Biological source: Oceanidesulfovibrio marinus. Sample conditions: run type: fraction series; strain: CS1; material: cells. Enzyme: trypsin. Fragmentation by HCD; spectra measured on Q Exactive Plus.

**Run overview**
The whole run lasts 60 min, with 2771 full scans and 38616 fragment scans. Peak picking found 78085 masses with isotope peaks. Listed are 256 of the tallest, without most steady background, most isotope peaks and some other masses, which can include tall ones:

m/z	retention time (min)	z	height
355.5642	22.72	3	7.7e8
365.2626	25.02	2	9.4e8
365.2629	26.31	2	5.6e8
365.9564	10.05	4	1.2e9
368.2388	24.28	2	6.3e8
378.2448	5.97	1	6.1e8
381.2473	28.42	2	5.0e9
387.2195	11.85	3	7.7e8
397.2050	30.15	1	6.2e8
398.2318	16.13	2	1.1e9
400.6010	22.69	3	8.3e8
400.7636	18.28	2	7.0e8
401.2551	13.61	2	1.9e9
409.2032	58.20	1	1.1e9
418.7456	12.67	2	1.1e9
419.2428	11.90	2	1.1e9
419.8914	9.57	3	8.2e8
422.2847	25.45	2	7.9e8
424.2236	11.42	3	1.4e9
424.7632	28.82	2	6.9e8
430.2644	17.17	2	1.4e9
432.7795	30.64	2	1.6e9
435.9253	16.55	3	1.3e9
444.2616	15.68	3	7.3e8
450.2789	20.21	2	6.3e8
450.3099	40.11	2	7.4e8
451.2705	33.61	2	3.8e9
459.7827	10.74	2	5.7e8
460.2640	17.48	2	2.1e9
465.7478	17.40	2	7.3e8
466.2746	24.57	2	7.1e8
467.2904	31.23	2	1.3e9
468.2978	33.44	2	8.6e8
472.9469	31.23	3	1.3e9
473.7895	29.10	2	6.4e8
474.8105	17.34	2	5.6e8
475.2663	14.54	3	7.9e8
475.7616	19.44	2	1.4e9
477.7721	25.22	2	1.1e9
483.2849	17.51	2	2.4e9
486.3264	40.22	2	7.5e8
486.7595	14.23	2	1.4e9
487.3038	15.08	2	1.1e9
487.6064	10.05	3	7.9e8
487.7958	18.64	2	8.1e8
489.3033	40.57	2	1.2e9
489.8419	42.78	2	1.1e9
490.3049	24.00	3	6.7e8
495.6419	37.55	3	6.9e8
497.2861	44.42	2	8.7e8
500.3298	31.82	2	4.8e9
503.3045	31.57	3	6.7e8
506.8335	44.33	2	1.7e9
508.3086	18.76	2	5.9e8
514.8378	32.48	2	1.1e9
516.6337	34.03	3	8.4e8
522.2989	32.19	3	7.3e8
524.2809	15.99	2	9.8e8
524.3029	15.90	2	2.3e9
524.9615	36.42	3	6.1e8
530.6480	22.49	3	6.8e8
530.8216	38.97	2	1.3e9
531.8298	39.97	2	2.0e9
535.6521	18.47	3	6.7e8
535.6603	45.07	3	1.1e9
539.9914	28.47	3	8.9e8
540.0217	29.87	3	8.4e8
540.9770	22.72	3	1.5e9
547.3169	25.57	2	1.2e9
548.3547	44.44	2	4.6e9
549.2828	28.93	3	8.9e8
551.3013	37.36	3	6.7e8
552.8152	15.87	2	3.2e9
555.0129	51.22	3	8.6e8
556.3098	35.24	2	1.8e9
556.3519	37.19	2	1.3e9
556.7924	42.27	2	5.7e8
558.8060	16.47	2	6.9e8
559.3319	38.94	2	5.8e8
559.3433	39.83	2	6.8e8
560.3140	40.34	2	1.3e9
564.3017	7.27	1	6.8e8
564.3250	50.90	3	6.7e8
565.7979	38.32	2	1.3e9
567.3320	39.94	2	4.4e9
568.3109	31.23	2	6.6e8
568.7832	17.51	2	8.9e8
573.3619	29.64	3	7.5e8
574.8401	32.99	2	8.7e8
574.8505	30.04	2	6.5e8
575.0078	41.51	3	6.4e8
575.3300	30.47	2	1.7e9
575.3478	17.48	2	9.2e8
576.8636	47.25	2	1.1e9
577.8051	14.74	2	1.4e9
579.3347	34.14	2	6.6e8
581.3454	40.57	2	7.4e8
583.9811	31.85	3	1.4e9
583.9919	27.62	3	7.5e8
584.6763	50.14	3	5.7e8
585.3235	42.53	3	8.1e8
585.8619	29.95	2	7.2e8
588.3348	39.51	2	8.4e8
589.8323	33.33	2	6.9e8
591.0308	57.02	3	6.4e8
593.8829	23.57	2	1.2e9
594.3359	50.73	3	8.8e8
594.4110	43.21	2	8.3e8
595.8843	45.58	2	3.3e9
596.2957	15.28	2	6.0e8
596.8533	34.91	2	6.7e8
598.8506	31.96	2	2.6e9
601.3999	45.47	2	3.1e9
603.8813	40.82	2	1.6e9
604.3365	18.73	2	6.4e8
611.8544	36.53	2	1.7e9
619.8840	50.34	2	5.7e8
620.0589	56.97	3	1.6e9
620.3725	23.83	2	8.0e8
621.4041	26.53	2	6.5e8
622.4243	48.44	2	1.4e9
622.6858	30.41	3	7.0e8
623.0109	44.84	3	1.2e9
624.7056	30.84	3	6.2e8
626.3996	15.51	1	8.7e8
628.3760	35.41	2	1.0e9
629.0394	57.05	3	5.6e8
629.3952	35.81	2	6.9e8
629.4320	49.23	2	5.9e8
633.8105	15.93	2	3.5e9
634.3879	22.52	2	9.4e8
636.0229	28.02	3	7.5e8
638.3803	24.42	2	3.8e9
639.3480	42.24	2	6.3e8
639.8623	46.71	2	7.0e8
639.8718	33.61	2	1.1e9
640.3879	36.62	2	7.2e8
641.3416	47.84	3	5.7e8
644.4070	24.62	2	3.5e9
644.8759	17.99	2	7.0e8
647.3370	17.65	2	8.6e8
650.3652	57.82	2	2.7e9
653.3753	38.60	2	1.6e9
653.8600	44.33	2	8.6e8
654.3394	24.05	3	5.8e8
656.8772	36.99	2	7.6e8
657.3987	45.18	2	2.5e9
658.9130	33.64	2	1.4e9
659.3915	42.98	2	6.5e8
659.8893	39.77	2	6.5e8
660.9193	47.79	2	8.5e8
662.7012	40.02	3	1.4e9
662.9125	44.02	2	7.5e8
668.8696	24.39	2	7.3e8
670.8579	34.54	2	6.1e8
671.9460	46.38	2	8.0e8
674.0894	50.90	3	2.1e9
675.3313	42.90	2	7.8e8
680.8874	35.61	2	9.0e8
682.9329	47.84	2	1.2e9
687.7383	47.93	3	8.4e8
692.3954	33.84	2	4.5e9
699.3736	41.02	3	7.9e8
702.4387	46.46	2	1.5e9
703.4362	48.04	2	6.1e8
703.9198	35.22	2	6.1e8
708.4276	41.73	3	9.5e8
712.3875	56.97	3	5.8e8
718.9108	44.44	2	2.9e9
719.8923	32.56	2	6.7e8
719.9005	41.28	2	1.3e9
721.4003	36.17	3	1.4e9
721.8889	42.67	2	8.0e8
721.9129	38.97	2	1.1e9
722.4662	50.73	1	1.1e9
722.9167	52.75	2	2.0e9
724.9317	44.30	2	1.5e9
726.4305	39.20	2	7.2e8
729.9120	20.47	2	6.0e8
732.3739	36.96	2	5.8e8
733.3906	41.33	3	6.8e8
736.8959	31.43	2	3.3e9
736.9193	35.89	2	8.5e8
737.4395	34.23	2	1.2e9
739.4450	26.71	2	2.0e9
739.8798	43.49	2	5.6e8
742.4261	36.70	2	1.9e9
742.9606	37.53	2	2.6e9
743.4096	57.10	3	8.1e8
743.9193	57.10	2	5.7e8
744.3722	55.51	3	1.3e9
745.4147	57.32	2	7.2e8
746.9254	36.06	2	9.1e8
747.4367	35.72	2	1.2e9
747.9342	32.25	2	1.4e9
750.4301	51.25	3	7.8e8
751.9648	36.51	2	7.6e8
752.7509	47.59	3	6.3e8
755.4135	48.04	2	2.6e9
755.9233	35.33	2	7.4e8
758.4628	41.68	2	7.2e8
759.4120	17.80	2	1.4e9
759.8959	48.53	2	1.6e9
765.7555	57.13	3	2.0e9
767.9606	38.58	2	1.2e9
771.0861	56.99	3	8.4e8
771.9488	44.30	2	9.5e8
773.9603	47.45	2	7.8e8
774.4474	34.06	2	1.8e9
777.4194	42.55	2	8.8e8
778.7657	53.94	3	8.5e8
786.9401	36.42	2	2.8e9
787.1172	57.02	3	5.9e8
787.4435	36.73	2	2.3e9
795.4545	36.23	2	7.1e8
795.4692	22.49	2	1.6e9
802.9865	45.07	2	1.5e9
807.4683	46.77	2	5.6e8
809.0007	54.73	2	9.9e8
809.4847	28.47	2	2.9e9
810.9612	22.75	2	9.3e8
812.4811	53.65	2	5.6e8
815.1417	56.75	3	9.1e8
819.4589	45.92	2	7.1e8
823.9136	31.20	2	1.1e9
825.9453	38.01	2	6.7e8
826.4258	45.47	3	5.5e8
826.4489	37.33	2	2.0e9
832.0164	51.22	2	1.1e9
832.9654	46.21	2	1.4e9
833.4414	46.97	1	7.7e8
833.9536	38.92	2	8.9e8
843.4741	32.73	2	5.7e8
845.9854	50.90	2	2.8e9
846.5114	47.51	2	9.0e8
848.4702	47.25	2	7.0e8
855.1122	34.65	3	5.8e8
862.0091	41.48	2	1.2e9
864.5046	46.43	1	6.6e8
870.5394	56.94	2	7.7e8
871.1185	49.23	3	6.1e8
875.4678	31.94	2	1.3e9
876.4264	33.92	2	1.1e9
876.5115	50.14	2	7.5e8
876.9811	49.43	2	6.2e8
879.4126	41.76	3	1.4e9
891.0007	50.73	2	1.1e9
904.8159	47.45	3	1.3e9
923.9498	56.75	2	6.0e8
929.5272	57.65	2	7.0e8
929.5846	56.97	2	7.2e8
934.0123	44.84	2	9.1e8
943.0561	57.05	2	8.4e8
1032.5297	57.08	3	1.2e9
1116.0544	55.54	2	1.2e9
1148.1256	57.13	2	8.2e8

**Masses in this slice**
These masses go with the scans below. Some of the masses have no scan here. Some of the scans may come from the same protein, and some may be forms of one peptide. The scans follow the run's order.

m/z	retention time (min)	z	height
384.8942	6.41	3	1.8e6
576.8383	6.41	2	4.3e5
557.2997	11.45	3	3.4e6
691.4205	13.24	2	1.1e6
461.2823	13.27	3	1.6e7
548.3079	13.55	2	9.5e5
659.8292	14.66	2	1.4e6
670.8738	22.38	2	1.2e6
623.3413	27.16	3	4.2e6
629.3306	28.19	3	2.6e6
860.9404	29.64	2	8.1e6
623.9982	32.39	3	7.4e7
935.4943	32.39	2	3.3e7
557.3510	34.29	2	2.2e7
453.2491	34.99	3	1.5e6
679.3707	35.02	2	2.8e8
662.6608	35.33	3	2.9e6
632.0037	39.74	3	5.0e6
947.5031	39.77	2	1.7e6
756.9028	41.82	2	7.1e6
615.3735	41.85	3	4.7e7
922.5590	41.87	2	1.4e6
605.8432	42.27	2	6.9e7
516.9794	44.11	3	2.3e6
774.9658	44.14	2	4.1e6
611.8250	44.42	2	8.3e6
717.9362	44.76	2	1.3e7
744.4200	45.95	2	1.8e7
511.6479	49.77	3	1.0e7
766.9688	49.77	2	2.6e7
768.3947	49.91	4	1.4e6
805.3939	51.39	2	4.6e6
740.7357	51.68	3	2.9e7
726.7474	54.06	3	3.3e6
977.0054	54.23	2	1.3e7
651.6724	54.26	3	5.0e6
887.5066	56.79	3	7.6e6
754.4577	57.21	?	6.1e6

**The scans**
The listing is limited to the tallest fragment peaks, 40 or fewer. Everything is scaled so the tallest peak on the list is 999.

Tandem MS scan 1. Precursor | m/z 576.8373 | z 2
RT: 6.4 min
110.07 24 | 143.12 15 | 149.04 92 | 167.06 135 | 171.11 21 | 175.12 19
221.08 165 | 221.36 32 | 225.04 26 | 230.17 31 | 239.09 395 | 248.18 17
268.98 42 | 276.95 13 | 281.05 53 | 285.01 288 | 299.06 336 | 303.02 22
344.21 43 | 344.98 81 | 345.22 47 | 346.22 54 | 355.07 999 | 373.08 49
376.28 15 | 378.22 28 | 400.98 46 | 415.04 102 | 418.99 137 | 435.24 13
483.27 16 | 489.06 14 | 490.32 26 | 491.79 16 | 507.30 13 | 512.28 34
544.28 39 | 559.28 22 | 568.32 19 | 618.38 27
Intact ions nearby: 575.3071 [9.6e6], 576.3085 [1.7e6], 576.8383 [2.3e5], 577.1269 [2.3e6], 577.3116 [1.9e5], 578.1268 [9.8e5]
Proposed peptides: {"AVLNHQNK[TMT6plex]": "probable, 90%"}
From: Type I-C CRISPR-associated protein Cas7/Csd2 (cas7c, A0ABX6NI78)
Marked peaks: 376.28: y1, 490.32: y2, 618.38: y3, 378.22: y4^2, 435.24: y5^2, 491.79: y6^2, 171.11: b2, 483.27: y6-NH3^2, 143.12: a2, 568.32: prec-NH3^2, 110.07: H immonium, 230.17: tag ion

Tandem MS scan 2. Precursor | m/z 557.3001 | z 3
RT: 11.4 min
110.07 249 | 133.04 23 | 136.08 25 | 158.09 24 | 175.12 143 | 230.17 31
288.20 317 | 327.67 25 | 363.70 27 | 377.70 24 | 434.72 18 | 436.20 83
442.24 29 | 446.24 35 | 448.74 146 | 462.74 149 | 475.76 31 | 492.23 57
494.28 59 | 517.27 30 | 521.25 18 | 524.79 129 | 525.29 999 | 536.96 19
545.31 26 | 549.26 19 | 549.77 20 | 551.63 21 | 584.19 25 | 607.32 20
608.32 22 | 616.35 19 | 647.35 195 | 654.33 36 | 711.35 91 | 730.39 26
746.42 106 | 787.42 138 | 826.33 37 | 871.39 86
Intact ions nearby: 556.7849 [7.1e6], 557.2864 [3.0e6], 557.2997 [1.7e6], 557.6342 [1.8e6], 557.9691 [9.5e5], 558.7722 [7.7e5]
Proposed peptides: {"[TMT6plex]-TDVAGGGHVGSQTVR": "confident, 99%"}
From: Serine/threonine protein phosphatase (E8L03_16395, A0ABX6NLB2)
Marked peaks: 175.12: y1, 647.35: y6, 746.42: y7, 442.24: y8^2, 446.24: b2, 545.31: b3, 616.35: b4, 730.39: b6, 787.42: b7, 462.74: b8^2, 158.09: y1-NH3, 110.07: H immonium, 230.17: tag ion

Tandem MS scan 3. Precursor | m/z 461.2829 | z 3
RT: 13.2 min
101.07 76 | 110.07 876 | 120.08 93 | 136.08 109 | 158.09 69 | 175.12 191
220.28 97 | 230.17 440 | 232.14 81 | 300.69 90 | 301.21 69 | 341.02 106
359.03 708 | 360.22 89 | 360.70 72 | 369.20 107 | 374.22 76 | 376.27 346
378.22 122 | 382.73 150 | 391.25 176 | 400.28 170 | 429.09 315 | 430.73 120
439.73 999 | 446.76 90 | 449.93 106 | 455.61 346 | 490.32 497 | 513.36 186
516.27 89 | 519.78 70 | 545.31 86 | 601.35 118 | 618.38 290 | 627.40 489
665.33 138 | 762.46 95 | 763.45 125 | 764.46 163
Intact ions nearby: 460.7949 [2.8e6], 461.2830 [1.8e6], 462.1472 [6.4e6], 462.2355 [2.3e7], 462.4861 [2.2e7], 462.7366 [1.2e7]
Against scan 1, the neutral mass is about 229.17 Da heavier. Recurring here: scan 1's y1, y2, y3 and y4^2. Moved by the same mass: that scan's b2 to 400.28.
Proposed peptides: {"[TMT6plex]-AVLNHQNK[TMT6plex]": "confident, 99%"}
From: Type I-C CRISPR-associated protein Cas7/Csd2 (cas7c, A0ABX6NI78)
Marked peaks: 376.27: y1, 490.32: y2, 618.38: y3, 378.22: y4^2, 301.21: b1, 400.28: b2, 513.36: b3, 627.40: b4, 764.46: b5, 382.73: b5^2, 446.76: b6^2, 601.35: y3-NH3, 374.22: b5-NH3^2, 455.61: prec-NH3^3, 101.07: Q immonium, 110.07: H immonium, 230.17: tag ion

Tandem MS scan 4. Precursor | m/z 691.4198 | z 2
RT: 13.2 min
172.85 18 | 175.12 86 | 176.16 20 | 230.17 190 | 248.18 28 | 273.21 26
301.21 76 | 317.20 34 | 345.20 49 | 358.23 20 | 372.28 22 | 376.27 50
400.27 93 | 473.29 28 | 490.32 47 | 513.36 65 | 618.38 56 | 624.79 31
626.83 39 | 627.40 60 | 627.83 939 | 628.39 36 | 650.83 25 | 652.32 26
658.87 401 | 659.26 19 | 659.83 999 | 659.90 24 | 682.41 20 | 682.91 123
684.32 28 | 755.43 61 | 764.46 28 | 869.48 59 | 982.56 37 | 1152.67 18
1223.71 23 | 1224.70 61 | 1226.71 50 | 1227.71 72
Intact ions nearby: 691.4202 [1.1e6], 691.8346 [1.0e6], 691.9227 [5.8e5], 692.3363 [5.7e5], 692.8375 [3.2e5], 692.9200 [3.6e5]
The same neutral mass as scan 3, in a different charge state and at about the same time. The peaks in common include scan 3's b1, b2, b3, b4, b5, y1, y2 and y3.
Proposed peptides: {"[TMT6plex]-AVLNHQNK[TMT6plex]": "confident, 99%"}
From: Type I-C CRISPR-associated protein Cas7/Csd2 (cas7c, A0ABX6NI78)
Marked peaks: 376.27: y1, 490.32: y2, 618.38: y3, 755.43: y4, 869.48: y5, 982.56: y6, 301.21: b1, 400.27: b2, 513.36: b3, 627.40: b4, 764.46: b5, 473.29: y2-NH3, 273.21: a1, 372.28: a2, 682.41: prec-H2O^2, 682.91: prec-NH3^2, 230.17: tag ion

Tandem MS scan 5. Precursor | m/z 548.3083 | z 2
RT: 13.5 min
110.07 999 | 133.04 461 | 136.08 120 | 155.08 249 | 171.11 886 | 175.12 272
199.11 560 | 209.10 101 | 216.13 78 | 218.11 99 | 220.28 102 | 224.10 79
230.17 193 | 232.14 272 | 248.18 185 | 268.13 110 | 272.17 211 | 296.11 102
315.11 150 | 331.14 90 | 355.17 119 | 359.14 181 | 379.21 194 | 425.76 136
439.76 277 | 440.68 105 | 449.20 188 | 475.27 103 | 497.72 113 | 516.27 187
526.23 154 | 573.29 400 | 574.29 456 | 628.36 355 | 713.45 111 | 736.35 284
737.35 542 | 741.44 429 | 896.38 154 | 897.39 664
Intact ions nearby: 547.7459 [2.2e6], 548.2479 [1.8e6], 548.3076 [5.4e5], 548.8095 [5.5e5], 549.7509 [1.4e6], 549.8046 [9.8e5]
Proposed peptides: {"[TMT6plex]-QGVNIHAQ": "probable, 90%"}
From: Serine/threonine protein phosphatase (E8L03_16395, A0ABX6NLB2)
Marked peaks: 218.11: y2, 355.17: y3, 628.36: b4, 741.44: b5, 439.76: b6^2, 475.27: b7^2, 713.45: a5, 110.07: H immonium, 230.17: tag ion

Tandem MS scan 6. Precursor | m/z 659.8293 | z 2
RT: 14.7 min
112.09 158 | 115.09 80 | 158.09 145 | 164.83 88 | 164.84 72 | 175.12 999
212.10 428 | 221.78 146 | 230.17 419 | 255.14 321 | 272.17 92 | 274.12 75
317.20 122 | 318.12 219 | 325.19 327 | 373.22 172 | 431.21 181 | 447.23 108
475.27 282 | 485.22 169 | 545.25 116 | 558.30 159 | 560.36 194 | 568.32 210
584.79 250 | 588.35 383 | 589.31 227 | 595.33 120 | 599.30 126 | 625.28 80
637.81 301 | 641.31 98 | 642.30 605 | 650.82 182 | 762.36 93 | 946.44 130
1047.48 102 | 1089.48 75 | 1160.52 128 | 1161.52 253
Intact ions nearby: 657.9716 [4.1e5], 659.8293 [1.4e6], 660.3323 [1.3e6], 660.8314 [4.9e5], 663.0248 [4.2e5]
Proposed peptides: {"[TMT6plex]-SYSYSETPR": "confident, 99%"}
From: TolC family protein (DQK91_01455, A0A6P1ZLE0)
Marked peaks: 175.12: y1, 272.17: y2, 373.22: y3, 317.20: b1, 946.44: b6, 1047.48: b7, 158.09: y1-NH3, 255.14: y2-NH3, 650.82: prec-H2O^2, 112.09: R-NH3 immonium, 230.17: tag ion

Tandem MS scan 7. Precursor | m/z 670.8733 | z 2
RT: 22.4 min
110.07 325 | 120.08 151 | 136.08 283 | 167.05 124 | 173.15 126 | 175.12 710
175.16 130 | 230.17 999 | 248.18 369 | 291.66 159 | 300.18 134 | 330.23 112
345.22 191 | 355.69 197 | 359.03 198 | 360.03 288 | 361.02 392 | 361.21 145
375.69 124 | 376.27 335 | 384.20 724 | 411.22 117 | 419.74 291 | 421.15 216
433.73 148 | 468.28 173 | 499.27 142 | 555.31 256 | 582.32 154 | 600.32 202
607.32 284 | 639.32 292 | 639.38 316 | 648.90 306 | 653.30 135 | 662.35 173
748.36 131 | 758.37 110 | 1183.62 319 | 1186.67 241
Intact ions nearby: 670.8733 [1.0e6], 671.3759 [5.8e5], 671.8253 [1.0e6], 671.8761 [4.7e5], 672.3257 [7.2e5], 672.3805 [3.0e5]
Proposed peptides: unassigned

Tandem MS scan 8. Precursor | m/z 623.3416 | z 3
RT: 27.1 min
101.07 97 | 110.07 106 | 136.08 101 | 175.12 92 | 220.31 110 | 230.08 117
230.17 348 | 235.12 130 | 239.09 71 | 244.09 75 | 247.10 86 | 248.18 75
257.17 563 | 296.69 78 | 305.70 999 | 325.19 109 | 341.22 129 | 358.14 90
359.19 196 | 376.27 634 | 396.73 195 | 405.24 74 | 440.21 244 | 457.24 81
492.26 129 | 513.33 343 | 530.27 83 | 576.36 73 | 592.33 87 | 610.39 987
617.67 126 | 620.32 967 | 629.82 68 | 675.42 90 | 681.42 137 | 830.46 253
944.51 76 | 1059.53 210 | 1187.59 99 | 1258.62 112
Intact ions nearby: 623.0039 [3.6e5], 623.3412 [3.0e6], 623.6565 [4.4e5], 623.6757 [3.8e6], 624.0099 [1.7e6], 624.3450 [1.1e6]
Proposed peptides: {"[TMT6plex]-FN[Deamidated]GAPINDQAPHK[TMT6plex]": "confident, 98%"}
From: ABC transporter ATP-binding protein (livG, A0A6P1ZK91)
Marked peaks: 376.27: y1, 513.33: y2, 257.17: y2^2, 610.39: y3, 305.70: y3^2, 681.42: y4, 341.22: y4^2, 405.24: y5^2, 492.26: b2, 620.32: b4, 830.46: b6, 944.51: b7, 1059.53: b8, 1187.59: b9, 1258.62: b10, 396.73: y5-NH3^2, 592.33: a4, 617.67: prec-NH3^3, 230.08: int(ND), 235.12: int(PH), 244.09: int(DQ), 325.19: int(PIN), 358.14: int(NDQ), 440.21: int(PIND), 101.07: Q immonium, 110.07: H immonium, 230.17: tag ion

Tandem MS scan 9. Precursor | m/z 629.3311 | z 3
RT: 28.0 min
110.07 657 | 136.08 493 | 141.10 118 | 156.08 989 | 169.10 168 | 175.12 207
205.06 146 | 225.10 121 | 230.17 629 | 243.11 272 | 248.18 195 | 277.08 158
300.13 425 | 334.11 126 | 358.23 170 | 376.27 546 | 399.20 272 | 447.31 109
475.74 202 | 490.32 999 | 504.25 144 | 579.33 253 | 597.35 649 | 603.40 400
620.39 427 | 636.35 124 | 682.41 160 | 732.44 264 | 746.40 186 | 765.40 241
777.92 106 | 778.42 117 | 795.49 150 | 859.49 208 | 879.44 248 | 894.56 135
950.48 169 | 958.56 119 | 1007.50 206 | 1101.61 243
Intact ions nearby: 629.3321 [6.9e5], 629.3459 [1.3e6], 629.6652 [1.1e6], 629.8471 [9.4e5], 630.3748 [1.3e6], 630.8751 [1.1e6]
Proposed peptides: {"[TMT6plex]-YSVGENAGM[Oxidation]ELNK[TMT6plex]": "confident, 99%"}
From: DUF1214 domain-containing protein (E8L03_07225, A0ABX6NKZ0)
Marked peaks: 376.27: y1, 490.32: y2, 603.40: y3, 732.44: y4, 579.33: b3, 636.35: b4, 765.40: b5, 879.44: b6, 950.48: b7, 1007.50: b8, 243.11: int(NAG), 334.11: int(GM[Oxidation]E), 136.08: Y immonium, 230.17: tag ion

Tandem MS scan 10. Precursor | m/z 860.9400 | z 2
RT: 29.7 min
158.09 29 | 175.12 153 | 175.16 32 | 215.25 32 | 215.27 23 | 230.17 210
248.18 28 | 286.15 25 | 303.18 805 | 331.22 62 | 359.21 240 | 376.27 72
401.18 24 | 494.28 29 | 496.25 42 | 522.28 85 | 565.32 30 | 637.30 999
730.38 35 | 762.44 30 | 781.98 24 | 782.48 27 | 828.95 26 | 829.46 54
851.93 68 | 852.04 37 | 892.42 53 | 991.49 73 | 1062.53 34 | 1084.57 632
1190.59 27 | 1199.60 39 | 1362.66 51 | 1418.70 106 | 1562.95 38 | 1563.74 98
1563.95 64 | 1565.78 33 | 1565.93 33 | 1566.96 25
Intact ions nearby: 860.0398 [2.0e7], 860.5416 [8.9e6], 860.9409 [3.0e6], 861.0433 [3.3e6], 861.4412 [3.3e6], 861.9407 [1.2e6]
Proposed peptides: {"[TMT6plex]-EYDPSAVAQIDGAR": "confident, 99%"}
From: DUF1214 domain-containing protein (E8L03_07225, A0ABX6NKZ0)
Marked peaks: 175.12: y1, 303.18: y3, 730.38: y7, 1084.57: y11, 1199.60: y12, 1362.66: y13, 359.21: b1, 522.28: b2, 637.30: b3, 892.42: b6, 991.49: b7, 1062.53: b8, 1190.59: b9, 1418.70: b11, 158.09: y1-NH3, 286.15: y3-NH3, 401.18: y4-NH3, 331.22: a1, 494.28: a2, 851.93: prec-H2O^2, 230.17: tag ion

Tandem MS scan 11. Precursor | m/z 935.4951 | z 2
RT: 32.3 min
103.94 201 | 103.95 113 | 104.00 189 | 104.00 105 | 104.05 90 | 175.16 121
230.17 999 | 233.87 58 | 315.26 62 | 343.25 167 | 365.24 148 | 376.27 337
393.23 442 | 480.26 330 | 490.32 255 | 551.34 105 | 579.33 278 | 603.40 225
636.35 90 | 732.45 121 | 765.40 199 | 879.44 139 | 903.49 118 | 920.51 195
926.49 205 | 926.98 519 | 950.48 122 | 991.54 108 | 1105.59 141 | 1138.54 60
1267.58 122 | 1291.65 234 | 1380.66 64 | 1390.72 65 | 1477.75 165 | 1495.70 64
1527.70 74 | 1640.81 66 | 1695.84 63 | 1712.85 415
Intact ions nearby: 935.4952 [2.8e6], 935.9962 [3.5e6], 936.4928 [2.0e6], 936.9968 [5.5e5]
Compared with scan 9, the neutral mass is about 16.00 Da lighter. Recurring here: that scan's b4, b5, b6, b7, y1, y2, y3 and y4.
Proposed peptides: {"[TMT6plex]-YSVGENAGMELNK[TMT6plex]": "confident, 99%"}
From: DUF1214 domain-containing protein (E8L03_07225, A0ABX6NKZ0)
Marked peaks: 376.27: y1, 490.32: y2, 603.40: y3, 732.45: y4, 920.51: y6, 991.54: y7, 1105.59: y8, 1291.65: y10, 1390.72: y11, 1477.75: y12, 393.23: b1, 480.26: b2, 579.33: b3, 636.35: b4, 765.40: b5, 879.44: b6, 950.48: b7, 1138.54: b9, 1267.58: b10, 1380.66: b11, 365.24: a1, 551.34: a3, 926.49: prec-H2O^2, 926.98: prec-NH3^2, 104.05: M immonium, 230.17: tag ion

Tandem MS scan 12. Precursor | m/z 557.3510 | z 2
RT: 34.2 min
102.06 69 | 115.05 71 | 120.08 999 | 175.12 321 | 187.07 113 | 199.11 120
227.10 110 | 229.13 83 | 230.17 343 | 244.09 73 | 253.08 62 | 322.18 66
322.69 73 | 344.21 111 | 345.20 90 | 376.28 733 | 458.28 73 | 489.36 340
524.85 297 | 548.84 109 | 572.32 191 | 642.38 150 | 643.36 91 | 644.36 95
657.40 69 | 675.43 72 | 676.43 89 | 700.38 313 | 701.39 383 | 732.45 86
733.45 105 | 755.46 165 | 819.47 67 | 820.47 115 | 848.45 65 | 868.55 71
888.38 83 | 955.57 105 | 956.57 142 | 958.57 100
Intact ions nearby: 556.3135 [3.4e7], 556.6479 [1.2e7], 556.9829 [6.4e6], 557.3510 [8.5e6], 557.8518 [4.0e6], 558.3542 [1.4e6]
Proposed peptides: {"[TMT6plex]-NLGQLIAR": "confident, 99%"}
From: ABC transporter ATP-binding protein (livG, A0A6P1ZK91)
Marked peaks: 175.12: y1, 657.40: y6, 344.21: b1, 642.38: b4, 755.46: b5, 868.55: b6, 229.13: y2-NH3, 548.84: prec-NH3^2, 230.17: tag ion
Likely interfering peptide: [TMT6plex]-DINAGFSGGEIK[TMT6plex], charge 3, m/z 555.98; its peaks: 376.28: y1, 458.28: b2, 489.36: y2, 572.32: b3, 643.36: b4, 675.43: y4, 700.38: b5, 732.45: y5

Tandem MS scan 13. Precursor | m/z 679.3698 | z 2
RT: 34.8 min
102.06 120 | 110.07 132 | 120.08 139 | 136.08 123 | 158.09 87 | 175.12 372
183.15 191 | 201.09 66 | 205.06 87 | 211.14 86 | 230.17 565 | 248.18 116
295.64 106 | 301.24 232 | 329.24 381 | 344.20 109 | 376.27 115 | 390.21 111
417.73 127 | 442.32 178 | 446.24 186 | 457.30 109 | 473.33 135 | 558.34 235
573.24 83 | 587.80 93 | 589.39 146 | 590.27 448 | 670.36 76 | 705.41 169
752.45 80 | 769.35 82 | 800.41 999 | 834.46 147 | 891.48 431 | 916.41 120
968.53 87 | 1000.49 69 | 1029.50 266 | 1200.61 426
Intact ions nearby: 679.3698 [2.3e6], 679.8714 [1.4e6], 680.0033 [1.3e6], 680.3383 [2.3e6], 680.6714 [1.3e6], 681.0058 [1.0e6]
Proposed peptides: {"[TMT6plex]-VLFYSENTR": "confident, 99%"}
From: DUF1214 domain-containing protein (E8L03_07225, A0ABX6NKZ0)
Marked peaks: 175.12: y1, 390.21: y3, 769.35: y6, 916.41: y7, 1029.50: y8, 329.24: b1, 442.32: b2, 589.39: b3, 752.45: b4, 968.53: b6, 158.09: y1-NH3, 301.24: a1, 670.36: prec-H2O^2, 102.06: E immonium, 120.08: F immonium, 136.08: Y immonium, 230.17: tag ion
Likely interfering peptide: [TMT6plex]-NITFEGM[Oxidation]AEPLPSC[Carbamidomethyl]AR, charge 3, m/z 680.00; its peaks: 457.30: b2, 558.34: b3, 590.27: y5, 705.41: b4, 800.41: y7, 834.46: b5, 891.48: b6, 1000.49: y9

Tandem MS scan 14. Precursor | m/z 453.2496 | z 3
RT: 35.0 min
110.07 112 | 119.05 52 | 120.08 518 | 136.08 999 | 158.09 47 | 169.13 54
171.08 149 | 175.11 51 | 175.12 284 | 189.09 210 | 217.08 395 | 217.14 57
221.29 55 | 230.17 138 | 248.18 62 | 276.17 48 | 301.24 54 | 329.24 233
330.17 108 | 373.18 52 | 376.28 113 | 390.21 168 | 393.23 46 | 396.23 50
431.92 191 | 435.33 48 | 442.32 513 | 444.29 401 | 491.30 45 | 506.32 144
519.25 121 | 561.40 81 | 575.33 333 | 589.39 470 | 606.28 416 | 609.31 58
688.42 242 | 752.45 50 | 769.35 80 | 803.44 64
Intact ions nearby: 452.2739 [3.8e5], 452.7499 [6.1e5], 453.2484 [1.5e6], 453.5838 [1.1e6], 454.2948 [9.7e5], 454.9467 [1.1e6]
Same neutral mass as scan 13, at another charge and at about the same time. Shared peaks include that scan's b1, b2, b3, b4, y1, y3 and y6.
Proposed peptides: {"[TMT6plex]-VLFYSENTR": "confident, 99%"}
From: DUF1214 domain-containing protein (E8L03_07225, A0ABX6NKZ0)
Marked peaks: 175.12: y1, 276.17: y2, 390.21: y3, 519.25: y4, 606.28: y5, 769.35: y6, 329.24: b1, 442.32: b2, 589.39: b3, 752.45: b4, 158.09: y1-NH3, 373.18: y3-NH3, 301.24: a1, 561.40: a3, 189.09: int(SE-CO), 217.08: int(SE), 120.08: F immonium, 136.08: Y immonium, 230.17: tag ion

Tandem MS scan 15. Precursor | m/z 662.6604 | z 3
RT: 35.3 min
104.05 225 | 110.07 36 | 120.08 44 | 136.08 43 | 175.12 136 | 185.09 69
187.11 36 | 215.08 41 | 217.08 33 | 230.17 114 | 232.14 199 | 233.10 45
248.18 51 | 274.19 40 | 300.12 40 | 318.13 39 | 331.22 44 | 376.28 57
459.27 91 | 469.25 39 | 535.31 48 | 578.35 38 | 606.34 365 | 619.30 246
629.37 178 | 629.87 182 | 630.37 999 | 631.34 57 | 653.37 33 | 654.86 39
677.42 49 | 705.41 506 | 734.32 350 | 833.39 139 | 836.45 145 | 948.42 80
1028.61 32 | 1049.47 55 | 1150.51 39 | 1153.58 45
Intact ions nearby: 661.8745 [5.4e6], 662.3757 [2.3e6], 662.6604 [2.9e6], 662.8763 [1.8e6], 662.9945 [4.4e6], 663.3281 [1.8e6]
Proposed peptides: {"[TMT6plex]-TFGAVMTTDVN[Deamidated]C[Carbamidomethyl]GQVR": "confident, 99%"}
From: Type I-C CRISPR-associated protein Cas7/Csd2 (cas7c, A0ABX6NI78)
Marked peaks: 175.12: y1, 274.19: y2, 459.27: y4, 619.30: y5, 734.32: y6, 833.39: y7, 948.42: y8, 1049.47: y9, 1150.51: y10, 331.22: b1, 535.31: b3, 606.34: b4, 705.41: b5, 836.45: b6, 1153.58: b9, 578.35: a4, 677.42: a5, 215.08: int(MT-H2O), 217.08: int(TD), 233.10: int(MT), 300.12: int(TTD-H2O), 318.13: int(TTD), 104.05: M immonium, 120.08: F immonium, 230.17: tag ion

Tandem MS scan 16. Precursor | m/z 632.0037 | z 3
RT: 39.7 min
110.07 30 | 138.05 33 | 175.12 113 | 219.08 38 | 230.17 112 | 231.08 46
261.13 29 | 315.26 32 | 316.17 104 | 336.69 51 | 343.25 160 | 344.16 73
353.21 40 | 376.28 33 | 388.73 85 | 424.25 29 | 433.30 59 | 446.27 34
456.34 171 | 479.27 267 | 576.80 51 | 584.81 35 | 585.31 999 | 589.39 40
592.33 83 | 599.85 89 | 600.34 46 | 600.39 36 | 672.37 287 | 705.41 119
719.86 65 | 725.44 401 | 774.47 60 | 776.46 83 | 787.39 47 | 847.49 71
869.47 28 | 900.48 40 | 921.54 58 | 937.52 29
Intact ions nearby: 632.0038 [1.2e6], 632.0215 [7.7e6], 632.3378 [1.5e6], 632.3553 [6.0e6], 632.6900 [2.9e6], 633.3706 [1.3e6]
Proposed peptides: {"[TMT6plex]-QYALAAM[Oxidation]LDPEVTAR": "confident, 99%"}
From: DUF1214 domain-containing protein (E8L03_07225, A0ABX6NKZ0)
Marked peaks: 175.12: y1, 446.27: y4, 672.37: y6, 336.69: y6^2, 787.39: y7, 900.48: y8, 592.33: b3, 705.41: b4, 776.46: b5, 847.49: b6, 230.17: tag ion

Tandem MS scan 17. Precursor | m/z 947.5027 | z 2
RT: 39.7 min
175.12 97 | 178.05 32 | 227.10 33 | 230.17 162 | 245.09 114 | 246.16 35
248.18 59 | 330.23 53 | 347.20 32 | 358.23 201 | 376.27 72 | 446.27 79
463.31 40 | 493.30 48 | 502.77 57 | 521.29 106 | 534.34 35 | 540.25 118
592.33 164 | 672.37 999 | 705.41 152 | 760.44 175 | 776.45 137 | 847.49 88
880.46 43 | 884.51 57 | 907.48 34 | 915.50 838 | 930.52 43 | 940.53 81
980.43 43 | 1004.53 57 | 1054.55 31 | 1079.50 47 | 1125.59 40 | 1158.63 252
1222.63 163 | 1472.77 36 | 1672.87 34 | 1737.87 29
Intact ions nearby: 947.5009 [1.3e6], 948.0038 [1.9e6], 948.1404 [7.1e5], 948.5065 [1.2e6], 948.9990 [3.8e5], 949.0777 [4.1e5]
Same neutral mass as scan 16, at another charge and at about the same time. Recurring here: scan 16's b3, b4, b5, b6, y1, y4 and y6.
Proposed peptides: {"[TMT6plex]-QYALAAM[Oxidation]LDPEVTAR": "confident, 99%"}
From: DUF1214 domain-containing protein (E8L03_07225, A0ABX6NKZ0)
Marked peaks: 175.12: y1, 246.16: y2, 347.20: y3, 446.27: y4, 672.37: y6, 358.23: b1, 521.29: b2, 592.33: b3, 705.41: b4, 776.45: b5, 847.49: b6, 1222.63: b9, 1054.55: y10-CH4SO, 1125.59: y11-CH4SO, 1472.77: y14-CH4SO, 930.52: b7-CH4SO, 1158.63: b9-CH4SO, 330.23: a1, 493.30: a2, 915.50: prec-CH4SO^2, 227.10: int(PE), 230.17: tag ion

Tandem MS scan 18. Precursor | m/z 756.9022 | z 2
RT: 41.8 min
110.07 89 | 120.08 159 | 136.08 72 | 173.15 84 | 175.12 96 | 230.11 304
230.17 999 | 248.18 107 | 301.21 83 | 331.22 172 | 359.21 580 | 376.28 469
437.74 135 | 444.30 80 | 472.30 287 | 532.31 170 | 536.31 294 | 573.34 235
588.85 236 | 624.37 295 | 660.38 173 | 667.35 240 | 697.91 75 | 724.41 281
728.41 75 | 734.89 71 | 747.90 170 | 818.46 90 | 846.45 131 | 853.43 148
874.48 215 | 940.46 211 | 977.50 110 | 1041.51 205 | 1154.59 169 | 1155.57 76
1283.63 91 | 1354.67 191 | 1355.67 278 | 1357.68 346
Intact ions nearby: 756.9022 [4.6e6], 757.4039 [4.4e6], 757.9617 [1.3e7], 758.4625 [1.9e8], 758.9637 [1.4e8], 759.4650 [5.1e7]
Proposed peptides: {"[TMT6plex]-ELTSWMC[Carbamidomethyl]K[TMT6plex]": "confident, 99%"}
From: Type I-C CRISPR-associated protein Cas7/Csd2 (cas7c, A0ABX6NI78)
Marked peaks: 376.28: y1, 536.31: y2, 667.35: y3, 853.43: y4, 940.46: y5, 1041.51: y6, 1154.59: y7, 359.21: b1, 472.30: b2, 573.34: b3, 660.38: b4, 846.45: b5, 977.50: b6, 331.22: a1, 444.30: a2, 818.46: a5, 747.90: prec-H2O^2, 230.17: tag ion

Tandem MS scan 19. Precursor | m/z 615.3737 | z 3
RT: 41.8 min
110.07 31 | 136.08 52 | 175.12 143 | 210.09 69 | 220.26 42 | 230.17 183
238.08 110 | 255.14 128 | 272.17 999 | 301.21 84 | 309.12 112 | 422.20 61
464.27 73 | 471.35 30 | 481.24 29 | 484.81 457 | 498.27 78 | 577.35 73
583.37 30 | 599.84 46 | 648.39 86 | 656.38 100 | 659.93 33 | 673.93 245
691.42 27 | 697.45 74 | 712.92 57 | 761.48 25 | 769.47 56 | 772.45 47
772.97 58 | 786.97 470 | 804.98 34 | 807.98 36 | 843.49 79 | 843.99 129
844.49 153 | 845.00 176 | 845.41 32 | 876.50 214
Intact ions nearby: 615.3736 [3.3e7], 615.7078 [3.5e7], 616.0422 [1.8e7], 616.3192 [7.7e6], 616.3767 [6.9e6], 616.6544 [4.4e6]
Proposed peptides: {"[TMT6plex]-AYLALDLK[TMT6plex]PEPR": "confident, 99%"}
From: Type I-C CRISPR-associated protein Cas7/Csd2 (cas7c, A0ABX6NI78)
Marked peaks: 175.12: y1, 272.17: y2, 498.27: y4, 484.81: y6^2, 772.45: y11^2, 301.21: b1, 464.27: b2, 577.35: b3, 648.39: b4, 761.48: b5, 876.50: b6, 673.93: b8^2, 786.97: b10^2, 255.14: y2-NH3, 481.24: y4-NH3, 471.35: int(LK[TMT6plex]), 697.45: int(LK[TMT6plex]PE), 136.08: Y immonium, 230.17: tag ion

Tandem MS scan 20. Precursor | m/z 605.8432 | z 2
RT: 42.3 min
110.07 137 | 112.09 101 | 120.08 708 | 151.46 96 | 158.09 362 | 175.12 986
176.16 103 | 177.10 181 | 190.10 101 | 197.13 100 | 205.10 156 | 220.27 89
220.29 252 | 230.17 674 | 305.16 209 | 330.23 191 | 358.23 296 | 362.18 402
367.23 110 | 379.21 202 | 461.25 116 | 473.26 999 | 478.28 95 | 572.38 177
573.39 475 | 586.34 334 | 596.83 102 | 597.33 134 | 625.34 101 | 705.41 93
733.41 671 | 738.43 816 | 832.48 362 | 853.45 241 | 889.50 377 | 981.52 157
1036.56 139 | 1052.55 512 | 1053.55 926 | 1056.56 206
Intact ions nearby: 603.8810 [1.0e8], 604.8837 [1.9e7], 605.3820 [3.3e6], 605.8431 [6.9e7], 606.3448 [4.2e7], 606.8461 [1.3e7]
Proposed peptides: {"[TMT6plex]-QDLFVGFR": "confident, 99%"}
From: TolC family protein (DQK91_01455, A0A6P1ZLE0)
Marked peaks: 175.12: y1, 379.21: y3, 478.28: y4, 625.34: y5, 738.43: y6, 853.45: y7, 358.23: b1, 473.26: b2, 586.34: b3, 733.41: b4, 832.48: b5, 889.50: b6, 1036.56: b7, 158.09: y1-NH3, 305.16: y2-NH3, 362.18: y3-NH3, 461.25: y4-NH3, 330.23: a1, 705.41: a4, 596.83: prec-H2O^2, 597.33: prec-NH3^2, 177.10: int(GF-CO), 205.10: int(GF), 112.09: R-NH3 immonium, 120.08: F immonium, 230.17: tag ion

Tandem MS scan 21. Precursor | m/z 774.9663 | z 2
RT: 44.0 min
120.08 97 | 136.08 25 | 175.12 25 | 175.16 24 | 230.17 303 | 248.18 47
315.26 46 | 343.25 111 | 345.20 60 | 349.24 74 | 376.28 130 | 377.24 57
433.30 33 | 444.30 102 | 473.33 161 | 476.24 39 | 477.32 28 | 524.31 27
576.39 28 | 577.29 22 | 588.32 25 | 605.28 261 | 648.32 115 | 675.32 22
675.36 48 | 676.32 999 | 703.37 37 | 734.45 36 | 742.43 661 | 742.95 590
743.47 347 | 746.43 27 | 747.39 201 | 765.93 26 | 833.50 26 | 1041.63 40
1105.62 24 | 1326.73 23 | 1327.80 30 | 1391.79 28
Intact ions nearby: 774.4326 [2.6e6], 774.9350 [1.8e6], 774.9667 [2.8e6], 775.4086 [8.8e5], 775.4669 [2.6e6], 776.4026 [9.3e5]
Proposed peptides: {"[TMT6plex]-ITPLM[Oxidation]FQPK[TMT6plex]": "probable, 90%"}
From: DUF1214 domain-containing protein (E8L03_07225, A0ABX6NKZ0)
Marked peaks: 376.28: y1, 473.33: y2, 1105.62: y7, 343.25: b1, 444.30: b2, 1041.63: y7-CH4SO, 315.26: a1, 120.08: F immonium, 230.17: tag ion

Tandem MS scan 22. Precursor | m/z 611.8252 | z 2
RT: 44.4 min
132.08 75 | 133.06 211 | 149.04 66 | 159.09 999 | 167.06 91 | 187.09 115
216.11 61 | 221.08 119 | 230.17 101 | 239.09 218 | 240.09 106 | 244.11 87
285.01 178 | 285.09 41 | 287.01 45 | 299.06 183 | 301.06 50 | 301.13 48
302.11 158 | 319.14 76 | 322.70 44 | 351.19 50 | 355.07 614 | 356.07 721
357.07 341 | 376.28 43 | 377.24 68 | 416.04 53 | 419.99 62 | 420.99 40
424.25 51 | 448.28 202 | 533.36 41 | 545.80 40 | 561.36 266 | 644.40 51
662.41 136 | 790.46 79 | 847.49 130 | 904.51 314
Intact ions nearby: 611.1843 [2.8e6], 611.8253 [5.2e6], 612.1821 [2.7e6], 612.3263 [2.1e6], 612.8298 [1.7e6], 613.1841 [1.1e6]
Proposed peptides: {"[TMT6plex]-FAITQGGWN": "confident, 99%"}
From: DUF1214 domain-containing protein (E8L03_07225, A0ABX6NKZ0)
Marked peaks: 133.06: y1, 319.14: y2, 377.24: b1, 448.28: b2, 561.36: b3, 662.41: b4, 790.46: b5, 847.49: b6, 904.51: b7, 301.13: y2-H2O, 302.11: y2-NH3, 644.40: b4-H2O, 533.36: a3, 216.11: int(GW-CO), 244.11: int(GW), 159.09: W immonium, 230.17: tag ion

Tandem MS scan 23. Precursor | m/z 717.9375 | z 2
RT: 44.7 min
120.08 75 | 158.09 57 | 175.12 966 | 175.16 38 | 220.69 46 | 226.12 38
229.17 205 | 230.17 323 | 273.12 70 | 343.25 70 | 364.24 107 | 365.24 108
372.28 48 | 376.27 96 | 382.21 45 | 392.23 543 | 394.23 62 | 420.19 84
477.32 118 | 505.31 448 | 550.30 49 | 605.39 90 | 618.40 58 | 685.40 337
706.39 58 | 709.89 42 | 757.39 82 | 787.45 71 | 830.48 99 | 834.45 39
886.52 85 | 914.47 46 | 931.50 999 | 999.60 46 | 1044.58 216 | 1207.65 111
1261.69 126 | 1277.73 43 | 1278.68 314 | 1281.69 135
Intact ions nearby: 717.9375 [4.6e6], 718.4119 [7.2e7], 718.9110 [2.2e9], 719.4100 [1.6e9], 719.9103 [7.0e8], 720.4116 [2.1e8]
Proposed peptides: {"[TMT6plex]-IYVPDLEK[TMT6plex]": "probable, 90%"}
From: DUF1214 domain-containing protein (E8L03_07225, A0ABX6NKZ0)
Marked peaks: 376.27: y1, 505.31: y2, 618.40: y3, 830.48: y5, 343.25: b1, 605.39: b3, 230.17: tag ion
Likely interfering peptide: [TMT6plex]-YIPQGVLFDR, charge 2, m/z 718.91; its peaks: 175.12: y1, 550.30: y4, 706.39: y6, 834.45: y7, 931.50: y8, 1044.58: y9

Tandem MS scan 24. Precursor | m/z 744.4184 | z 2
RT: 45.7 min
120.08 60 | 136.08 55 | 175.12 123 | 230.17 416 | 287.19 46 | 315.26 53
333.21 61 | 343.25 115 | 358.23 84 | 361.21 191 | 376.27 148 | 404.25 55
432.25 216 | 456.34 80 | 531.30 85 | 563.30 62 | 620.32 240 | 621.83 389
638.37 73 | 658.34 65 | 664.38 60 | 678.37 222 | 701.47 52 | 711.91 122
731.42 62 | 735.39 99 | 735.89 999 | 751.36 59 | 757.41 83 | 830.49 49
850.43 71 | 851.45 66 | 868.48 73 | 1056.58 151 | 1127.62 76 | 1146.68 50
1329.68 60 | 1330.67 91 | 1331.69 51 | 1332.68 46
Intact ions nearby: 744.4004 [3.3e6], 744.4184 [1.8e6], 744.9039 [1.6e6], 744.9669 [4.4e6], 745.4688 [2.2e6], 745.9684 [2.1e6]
Proposed peptides: {"[TMT6plex]-MAPEVPGFLAAR": "probable, 90%"}
From: Sigma-54-dependent Fis family transcriptional regulator (DQK91_12770, A0A6P1ZFT8)
Marked peaks: 175.12: y1, 731.42: y7, 830.49: y8, 1056.58: y10, 1127.62: y11, 361.21: b1, 432.25: b2, 658.34: b4, 757.41: b5, 333.21: a1, 404.25: a2, 120.08: F immonium, 230.17: tag ion

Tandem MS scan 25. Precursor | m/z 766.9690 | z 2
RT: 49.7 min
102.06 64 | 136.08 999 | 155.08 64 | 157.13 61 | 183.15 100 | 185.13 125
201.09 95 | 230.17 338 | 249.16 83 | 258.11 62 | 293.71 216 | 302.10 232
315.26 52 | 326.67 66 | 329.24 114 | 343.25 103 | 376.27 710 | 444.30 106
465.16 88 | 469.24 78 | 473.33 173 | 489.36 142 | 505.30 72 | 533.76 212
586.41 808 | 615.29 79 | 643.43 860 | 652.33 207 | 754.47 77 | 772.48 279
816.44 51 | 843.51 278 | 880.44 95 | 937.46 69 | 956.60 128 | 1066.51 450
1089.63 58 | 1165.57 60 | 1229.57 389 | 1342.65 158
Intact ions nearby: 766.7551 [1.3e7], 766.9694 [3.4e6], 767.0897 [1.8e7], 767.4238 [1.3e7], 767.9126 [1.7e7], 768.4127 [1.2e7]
Against scan 21, the neutral mass is about 15.99 Da lighter. Recurring here: that scan's b1, b2, y1 and y2. Moved by the same mass: that scan's y7 to 1089.63.
Proposed peptides: {"[TMT6plex]-ITPLMFQPK[TMT6plex]": "probable, 90%"}
From: DUF1214 domain-containing protein (E8L03_07225, A0ABX6NKZ0)
Marked peaks: 376.27: y1, 473.33: y2, 1089.63: y7, 343.25: b1, 444.30: b2, 315.26: a1, 230.17: tag ion

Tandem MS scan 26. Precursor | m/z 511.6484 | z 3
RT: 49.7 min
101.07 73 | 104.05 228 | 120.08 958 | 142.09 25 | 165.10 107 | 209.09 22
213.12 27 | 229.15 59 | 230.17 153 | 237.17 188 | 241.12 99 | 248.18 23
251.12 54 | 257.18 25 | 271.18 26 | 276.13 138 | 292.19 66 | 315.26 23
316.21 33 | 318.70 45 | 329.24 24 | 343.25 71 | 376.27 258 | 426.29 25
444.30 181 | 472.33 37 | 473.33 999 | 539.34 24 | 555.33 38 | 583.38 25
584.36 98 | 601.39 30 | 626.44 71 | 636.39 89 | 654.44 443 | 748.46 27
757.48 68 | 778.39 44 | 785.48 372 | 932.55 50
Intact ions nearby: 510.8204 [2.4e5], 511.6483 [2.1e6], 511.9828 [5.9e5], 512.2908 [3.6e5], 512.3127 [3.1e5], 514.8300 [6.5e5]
The same neutral mass as scan 25, in a different charge state and at about the same time. Recurring here: scan 25's b1, b2, y1 and y2.
Proposed peptides: {"[TMT6plex]-ITPLMFQPK[TMT6plex]": "confident, 99%"}
From: DUF1214 domain-containing protein (E8L03_07225, A0ABX6NKZ0)
Marked peaks: 376.27: y1, 473.33: y2, 237.17: y2^2, 601.39: y3, 748.46: y4, 343.25: b1, 444.30: b2, 654.44: b4, 785.48: b5, 932.55: b6, 583.38: y3-H2O, 584.36: y3-NH3, 426.29: b2-H2O, 315.26: a1, 626.44: a4, 757.48: a5, 276.13: int(FQ), 101.07: Q immonium, 104.05: M immonium, 120.08: F immonium, 230.17: tag ion

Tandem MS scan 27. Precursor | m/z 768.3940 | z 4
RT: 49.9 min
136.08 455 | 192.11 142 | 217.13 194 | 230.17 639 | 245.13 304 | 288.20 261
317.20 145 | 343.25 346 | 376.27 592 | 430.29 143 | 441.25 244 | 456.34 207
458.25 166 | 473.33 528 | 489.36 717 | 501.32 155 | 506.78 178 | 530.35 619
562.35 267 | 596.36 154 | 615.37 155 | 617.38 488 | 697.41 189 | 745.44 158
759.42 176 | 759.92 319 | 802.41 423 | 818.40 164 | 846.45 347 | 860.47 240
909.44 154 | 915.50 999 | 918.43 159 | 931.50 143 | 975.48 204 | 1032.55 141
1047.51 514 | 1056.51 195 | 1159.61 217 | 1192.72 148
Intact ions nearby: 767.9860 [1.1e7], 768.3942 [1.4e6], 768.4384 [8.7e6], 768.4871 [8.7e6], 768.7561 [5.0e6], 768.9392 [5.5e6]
Proposed peptides: {"[TMT6plex]-DHTQTDIPRPNN[Deamidated]DTLYIGC[Carbamidomethyl]LLDLR": "unlikely, 15%", "[TMT6plex]-DHTQTDIPRPN[Deamidated]NDTLYIGC[Carbamidomethyl]LLDLR": "unlikely, 15%"}
The peaks do not settle the modification site.
From: DUF1214 domain-containing protein (E8L03_07225, A0ABX6NKZ0), if the peptide is right
Marked peaks (top candidate): 288.20: y2, 846.45: y7, 918.43: b14^2, 1056.51: b16^2, 909.44: b6-H2O, 1047.51: b16-H2O^2, 317.20: a1, 136.08: Y immonium, 230.17: tag ion

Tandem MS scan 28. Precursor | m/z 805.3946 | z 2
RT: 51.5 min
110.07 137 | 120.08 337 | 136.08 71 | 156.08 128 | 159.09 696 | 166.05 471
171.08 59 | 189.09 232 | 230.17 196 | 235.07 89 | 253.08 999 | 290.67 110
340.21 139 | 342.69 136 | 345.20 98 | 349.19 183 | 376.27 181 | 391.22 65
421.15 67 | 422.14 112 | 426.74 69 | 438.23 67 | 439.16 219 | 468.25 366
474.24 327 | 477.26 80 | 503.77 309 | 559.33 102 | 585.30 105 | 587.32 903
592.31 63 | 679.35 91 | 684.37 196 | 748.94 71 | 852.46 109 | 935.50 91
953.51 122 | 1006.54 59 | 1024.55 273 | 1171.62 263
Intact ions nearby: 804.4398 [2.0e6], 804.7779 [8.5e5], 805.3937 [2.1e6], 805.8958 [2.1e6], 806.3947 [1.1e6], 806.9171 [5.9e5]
Proposed peptides: {"[TMT6plex]-DELPPATAFWSM[Oxidation]": "confident, 99%"}
From: DUF1214 domain-containing protein (E8L03_07225, A0ABX6NKZ0)
Marked peaks: 166.05: y1, 253.08: y2, 439.16: y3, 345.20: b1, 474.24: b2, 587.32: b3, 684.37: b4, 852.46: b6, 953.51: b7, 1024.55: b8, 1171.62: b9, 189.09: y2-CH4SO, 235.07: y2-H2O, 421.15: y3-H2O, 935.50: b7-H2O, 1006.54: b8-H2O, 559.33: a3, 438.23: int(PPATA), 585.30: int(PPATAF), 120.08: F immonium, 159.09: W immonium, 230.17: tag ion

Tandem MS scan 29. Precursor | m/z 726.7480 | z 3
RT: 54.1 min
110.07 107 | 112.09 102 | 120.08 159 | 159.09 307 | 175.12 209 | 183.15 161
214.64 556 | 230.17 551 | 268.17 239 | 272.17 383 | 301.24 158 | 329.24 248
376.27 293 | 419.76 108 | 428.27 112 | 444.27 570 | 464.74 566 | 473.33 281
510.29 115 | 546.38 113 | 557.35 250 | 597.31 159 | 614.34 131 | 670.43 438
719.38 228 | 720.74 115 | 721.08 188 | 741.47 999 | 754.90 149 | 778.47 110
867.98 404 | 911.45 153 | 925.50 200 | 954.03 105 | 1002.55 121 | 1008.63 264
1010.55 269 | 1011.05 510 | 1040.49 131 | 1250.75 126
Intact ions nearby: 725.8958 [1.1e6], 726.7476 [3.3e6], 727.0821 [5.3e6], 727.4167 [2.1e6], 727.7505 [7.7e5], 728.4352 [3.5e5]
Proposed peptides: {"[TMT6plex]-VDLLAPLGIEWQGERPR": "confident, 99%"}
From: Glycosyltransferase family 9 protein (DQK91_15010, A0A6P1ZF23)
Marked peaks: 175.12: y1, 272.17: y2, 428.27: y3, 214.64: y3^2, 614.34: y5, 464.74: y7^2, 719.38: y12^2, 754.90: y13^2, 867.98: y15^2, 925.50: y16^2, 329.24: b1, 444.27: b2, 557.35: b3, 670.43: b4, 741.47: b5, 1008.63: b8, 1250.75: b10, 954.03: b15^2, 1002.55: b16^2, 597.31: y5-NH3, 911.45: y7-NH3, 1040.49: y8-NH3, 301.24: a1, 720.74: prec-H2O^3, 721.08: prec-NH3^3, 268.17: int(PLG), 510.29: int(PLGIE), 112.09: R-NH3 immonium, 159.09: W immonium, 230.17: tag ion

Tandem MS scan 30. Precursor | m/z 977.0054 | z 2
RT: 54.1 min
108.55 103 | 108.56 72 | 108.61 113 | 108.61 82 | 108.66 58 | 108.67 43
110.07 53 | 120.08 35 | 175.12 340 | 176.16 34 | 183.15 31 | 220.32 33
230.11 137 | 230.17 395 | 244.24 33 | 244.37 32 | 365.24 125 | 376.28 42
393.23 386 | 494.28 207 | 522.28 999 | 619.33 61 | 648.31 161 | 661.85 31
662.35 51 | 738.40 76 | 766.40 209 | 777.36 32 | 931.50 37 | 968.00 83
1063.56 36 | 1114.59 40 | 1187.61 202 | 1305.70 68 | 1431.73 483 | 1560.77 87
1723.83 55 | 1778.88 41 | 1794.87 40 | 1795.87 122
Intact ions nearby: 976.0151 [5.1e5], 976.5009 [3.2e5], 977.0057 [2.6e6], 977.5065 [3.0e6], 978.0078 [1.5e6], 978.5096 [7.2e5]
Proposed peptides: {"[TMT6plex]-YEPFPLSLEAC[Carbamidomethyl]LER": "confident, 99%"}
From: TolC family protein (DQK91_01455, A0A6P1ZLE0)
Marked peaks: 175.12: y1, 648.31: y5, 777.36: y6, 1187.61: y10, 1431.73: y12, 1560.77: y13, 393.23: b1, 522.28: b2, 619.33: b3, 766.40: b4, 1063.56: b7, 1305.70: b9, 1778.88: b13, 365.24: a1, 494.28: a2, 738.40: a4, 968.00: prec-H2O^2, 120.08: F immonium, 230.17: tag ion

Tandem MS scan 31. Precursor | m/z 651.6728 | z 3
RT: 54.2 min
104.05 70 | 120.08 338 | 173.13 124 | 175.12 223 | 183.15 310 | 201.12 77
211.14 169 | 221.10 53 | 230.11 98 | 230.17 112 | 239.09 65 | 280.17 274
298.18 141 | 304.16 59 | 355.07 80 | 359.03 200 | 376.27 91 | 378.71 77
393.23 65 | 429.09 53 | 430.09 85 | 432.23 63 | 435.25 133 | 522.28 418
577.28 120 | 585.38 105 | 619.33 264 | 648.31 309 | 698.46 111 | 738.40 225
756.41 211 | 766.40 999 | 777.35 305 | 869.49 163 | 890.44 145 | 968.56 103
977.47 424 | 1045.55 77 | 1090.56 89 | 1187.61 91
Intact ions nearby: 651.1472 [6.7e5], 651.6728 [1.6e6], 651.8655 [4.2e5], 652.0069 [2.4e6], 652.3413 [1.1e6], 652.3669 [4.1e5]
The same neutral mass as scan 30, in a different charge state and at about the same time. The peaks in common include that scan's b1, b2, b3, b4, y1, y5, y6 and y10.
Proposed peptides: {"[TMT6plex]-YEPFPLSLEAC[Carbamidomethyl]LER": "confident, 99%"}
From: TolC family protein (DQK91_01455, A0A6P1ZLE0)
Marked peaks: 175.12: y1, 304.16: y2, 577.28: y4, 648.31: y5, 777.35: y6, 890.44: y7, 977.47: y8, 1090.56: y9, 1187.61: y10, 393.23: b1, 522.28: b2, 619.33: b3, 766.40: b4, 1045.55: b7-H2O, 738.40: a4, 173.13: int(LS-CO), 183.15: int(PL-CO), 201.12: int(LS), 211.14: int(PL), 280.17: int(PLS-H2O), 298.18: int(PLS), 120.08: F immonium, 230.17: tag ion

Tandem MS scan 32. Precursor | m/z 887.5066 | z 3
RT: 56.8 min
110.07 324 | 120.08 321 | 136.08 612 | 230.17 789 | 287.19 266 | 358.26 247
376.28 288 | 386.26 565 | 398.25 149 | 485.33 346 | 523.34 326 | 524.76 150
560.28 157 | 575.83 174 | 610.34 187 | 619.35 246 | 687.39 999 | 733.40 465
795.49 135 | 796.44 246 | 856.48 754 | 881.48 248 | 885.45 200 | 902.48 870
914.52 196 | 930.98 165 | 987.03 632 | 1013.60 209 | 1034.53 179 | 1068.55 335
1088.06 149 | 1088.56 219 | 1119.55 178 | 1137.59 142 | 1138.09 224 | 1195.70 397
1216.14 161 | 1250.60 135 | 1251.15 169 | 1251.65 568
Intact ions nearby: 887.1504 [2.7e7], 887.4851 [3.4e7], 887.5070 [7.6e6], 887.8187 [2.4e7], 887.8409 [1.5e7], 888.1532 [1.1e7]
Proposed peptides: {"[TMT6plex]-GPVQLAFAHSIDPIAPLDISITR": "probable, 85%"}
From: Type I-C CRISPR-associated protein Cas7/Csd2 (cas7c, A0ABX6NI78)
Marked peaks: 914.52: y8, 1195.70: y11, 287.19: b1, 795.49: b6, 1013.60: b8, 575.83: b9^2, 619.35: b10^2, 733.40: b12^2, 610.34: b10-H2O^2, 110.07: H immonium, 120.08: F immonium, 230.17: tag ion
Likely interfering peptide: [TMT6plex]-GVVSDIGGFGGLFRPDFGEFK[TMT6plex], charge 3, m/z 887.15; its peaks: 376.28: y1, 386.26: b2, 485.33: b3, 523.34: y2, 687.39: b5, 856.48: y5, 1068.55: y7

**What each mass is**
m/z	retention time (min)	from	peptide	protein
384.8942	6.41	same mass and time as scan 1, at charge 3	AVLNHQNK[TMT6plex]	cas7c
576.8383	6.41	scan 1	AVLNHQNK[TMT6plex]	cas7c
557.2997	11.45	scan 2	[TMT6plex]-TDVAGGGHVGSQTVR	Serine/threonine protein phosphatase (A0ABX6NLB2)
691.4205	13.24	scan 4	[TMT6plex]-AVLNHQNK[TMT6plex]	cas7c
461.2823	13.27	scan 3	[TMT6plex]-AVLNHQNK[TMT6plex]	cas7c
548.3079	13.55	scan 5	[TMT6plex]-QGVNIHAQ	Serine/threonine protein phosphatase (A0ABX6NLB2)
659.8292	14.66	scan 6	[TMT6plex]-SYSYSETPR	TolC family protein (A0A6P1ZLE0)
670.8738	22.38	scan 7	not assigned	-
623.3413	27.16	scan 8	[TMT6plex]-FN[Deamidated]GAPINDQAPHK[TMT6plex]	livG
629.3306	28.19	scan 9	[TMT6plex]-YSVGENAGM[Oxidation]ELNK[TMT6plex]	DUF1214 domain-containing protein (A0ABX6NKZ0)
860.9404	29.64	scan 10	[TMT6plex]-EYDPSAVAQIDGAR	DUF1214 domain-containing protein (A0ABX6NKZ0)
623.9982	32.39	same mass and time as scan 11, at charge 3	[TMT6plex]-YSVGENAGMELNK[TMT6plex]	DUF1214 domain-containing protein (A0ABX6NKZ0)
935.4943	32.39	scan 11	[TMT6plex]-YSVGENAGMELNK[TMT6plex]	DUF1214 domain-containing protein (A0ABX6NKZ0)
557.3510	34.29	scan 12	[TMT6plex]-NLGQLIAR	livG
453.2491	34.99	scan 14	[TMT6plex]-VLFYSENTR	DUF1214 domain-containing protein (A0ABX6NKZ0)
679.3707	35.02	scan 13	[TMT6plex]-VLFYSENTR	DUF1214 domain-containing protein (A0ABX6NKZ0)
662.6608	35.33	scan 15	[TMT6plex]-TFGAVMTTDVN[Deamidated]C[Carbamidomethyl]GQVR	cas7c
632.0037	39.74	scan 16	[TMT6plex]-QYALAAM[Oxidation]LDPEVTAR	DUF1214 domain-containing protein (A0ABX6NKZ0)
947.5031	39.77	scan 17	[TMT6plex]-QYALAAM[Oxidation]LDPEVTAR	DUF1214 domain-containing protein (A0ABX6NKZ0)
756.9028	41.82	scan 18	[TMT6plex]-ELTSWMC[Carbamidomethyl]K[TMT6plex]	cas7c
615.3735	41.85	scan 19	[TMT6plex]-AYLALDLK[TMT6plex]PEPR	cas7c
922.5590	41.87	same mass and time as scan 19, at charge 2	[TMT6plex]-AYLALDLK[TMT6plex]PEPR	cas7c
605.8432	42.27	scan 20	[TMT6plex]-QDLFVGFR	TolC family protein (A0A6P1ZLE0)
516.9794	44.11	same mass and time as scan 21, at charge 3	[TMT6plex]-ITPLM[Oxidation]FQPK[TMT6plex]	DUF1214 domain-containing protein (A0ABX6NKZ0)
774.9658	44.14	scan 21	[TMT6plex]-ITPLM[Oxidation]FQPK[TMT6plex]	DUF1214 domain-containing protein (A0ABX6NKZ0)
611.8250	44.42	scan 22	[TMT6plex]-FAITQGGWN	DUF1214 domain-containing protein (A0ABX6NKZ0)
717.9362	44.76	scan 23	[TMT6plex]-IYVPDLEK[TMT6plex]	DUF1214 domain-containing protein (A0ABX6NKZ0)
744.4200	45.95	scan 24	[TMT6plex]-MAPEVPGFLAAR	Sigma-54-dependent Fis family transcriptional regulator (A0A6P1ZFT8)
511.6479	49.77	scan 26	[TMT6plex]-ITPLMFQPK[TMT6plex]	DUF1214 domain-containing protein (A0ABX6NKZ0)
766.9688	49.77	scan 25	[TMT6plex]-ITPLMFQPK[TMT6plex]	DUF1214 domain-containing protein (A0ABX6NKZ0)
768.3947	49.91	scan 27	[TMT6plex]-DHTQTDIPRPNN[Deamidated]DTLYIGC[Carbamidomethyl]LLDLR (only a guess)	DUF1214 domain-containing protein (A0ABX6NKZ0), if the peptide is right
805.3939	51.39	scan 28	[TMT6plex]-DELPPATAFWSM[Oxidation]	DUF1214 domain-containing protein (A0ABX6NKZ0)
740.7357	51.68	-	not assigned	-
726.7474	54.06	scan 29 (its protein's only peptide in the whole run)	[TMT6plex]-VDLLAPLGIEWQGERPR	Glycosyltransferase family 9 protein (A0A6P1ZF23) (rests on one peptide)
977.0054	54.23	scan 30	[TMT6plex]-YEPFPLSLEAC[Carbamidomethyl]LER	TolC family protein (A0A6P1ZLE0)
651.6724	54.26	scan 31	[TMT6plex]-YEPFPLSLEAC[Carbamidomethyl]LER	TolC family protein (A0A6P1ZLE0)
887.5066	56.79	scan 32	[TMT6plex]-GPVQLAFAHSIDPIAPLDISITR	cas7c
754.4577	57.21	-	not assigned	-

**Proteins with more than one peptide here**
- Scans 1, 3, 4, 15, 18, 19 and 32: 5 peptides of Type I-C CRISPR-associated protein Cas7/Csd2 (cas7c, A0ABX6NI78). These scans cover residues 73-80, 82-93, 104-111 and 118-156 of its 288 residues.
- Scans 2 and 5: 2 peptides of Serine/threonine protein phosphatase (E8L03_16395, A0ABX6NLB2). These scans cover residues 82-89 and 159-173 of its 232 residues.
- Scans 6, 20, 30 and 31: 3 peptides of TolC family protein (DQK91_01455, A0A6P1ZLE0). These scans cover residues 145-153, 174-181 and 304-317 of its 513 residues.
- Scans 8 and 12: 2 peptides of ABC transporter ATP-binding protein (livG, A0A6P1ZK91). These scans cover residues 64-76 and 191-198 of its 270 residues.
- Scans 9, 10, 11, 13, 14, 16, 17, 21, 22, 23, 25, 26 and 28: 8 peptides of DUF1214 domain-containing protein (E8L03_07225, A0ABX6NKZ0). These scans cover residues 8-16, 93-101, 221-234, 244-267, 317-328, 346-358 and 395-402 of its 415 residues. Scan 27 may belong here too.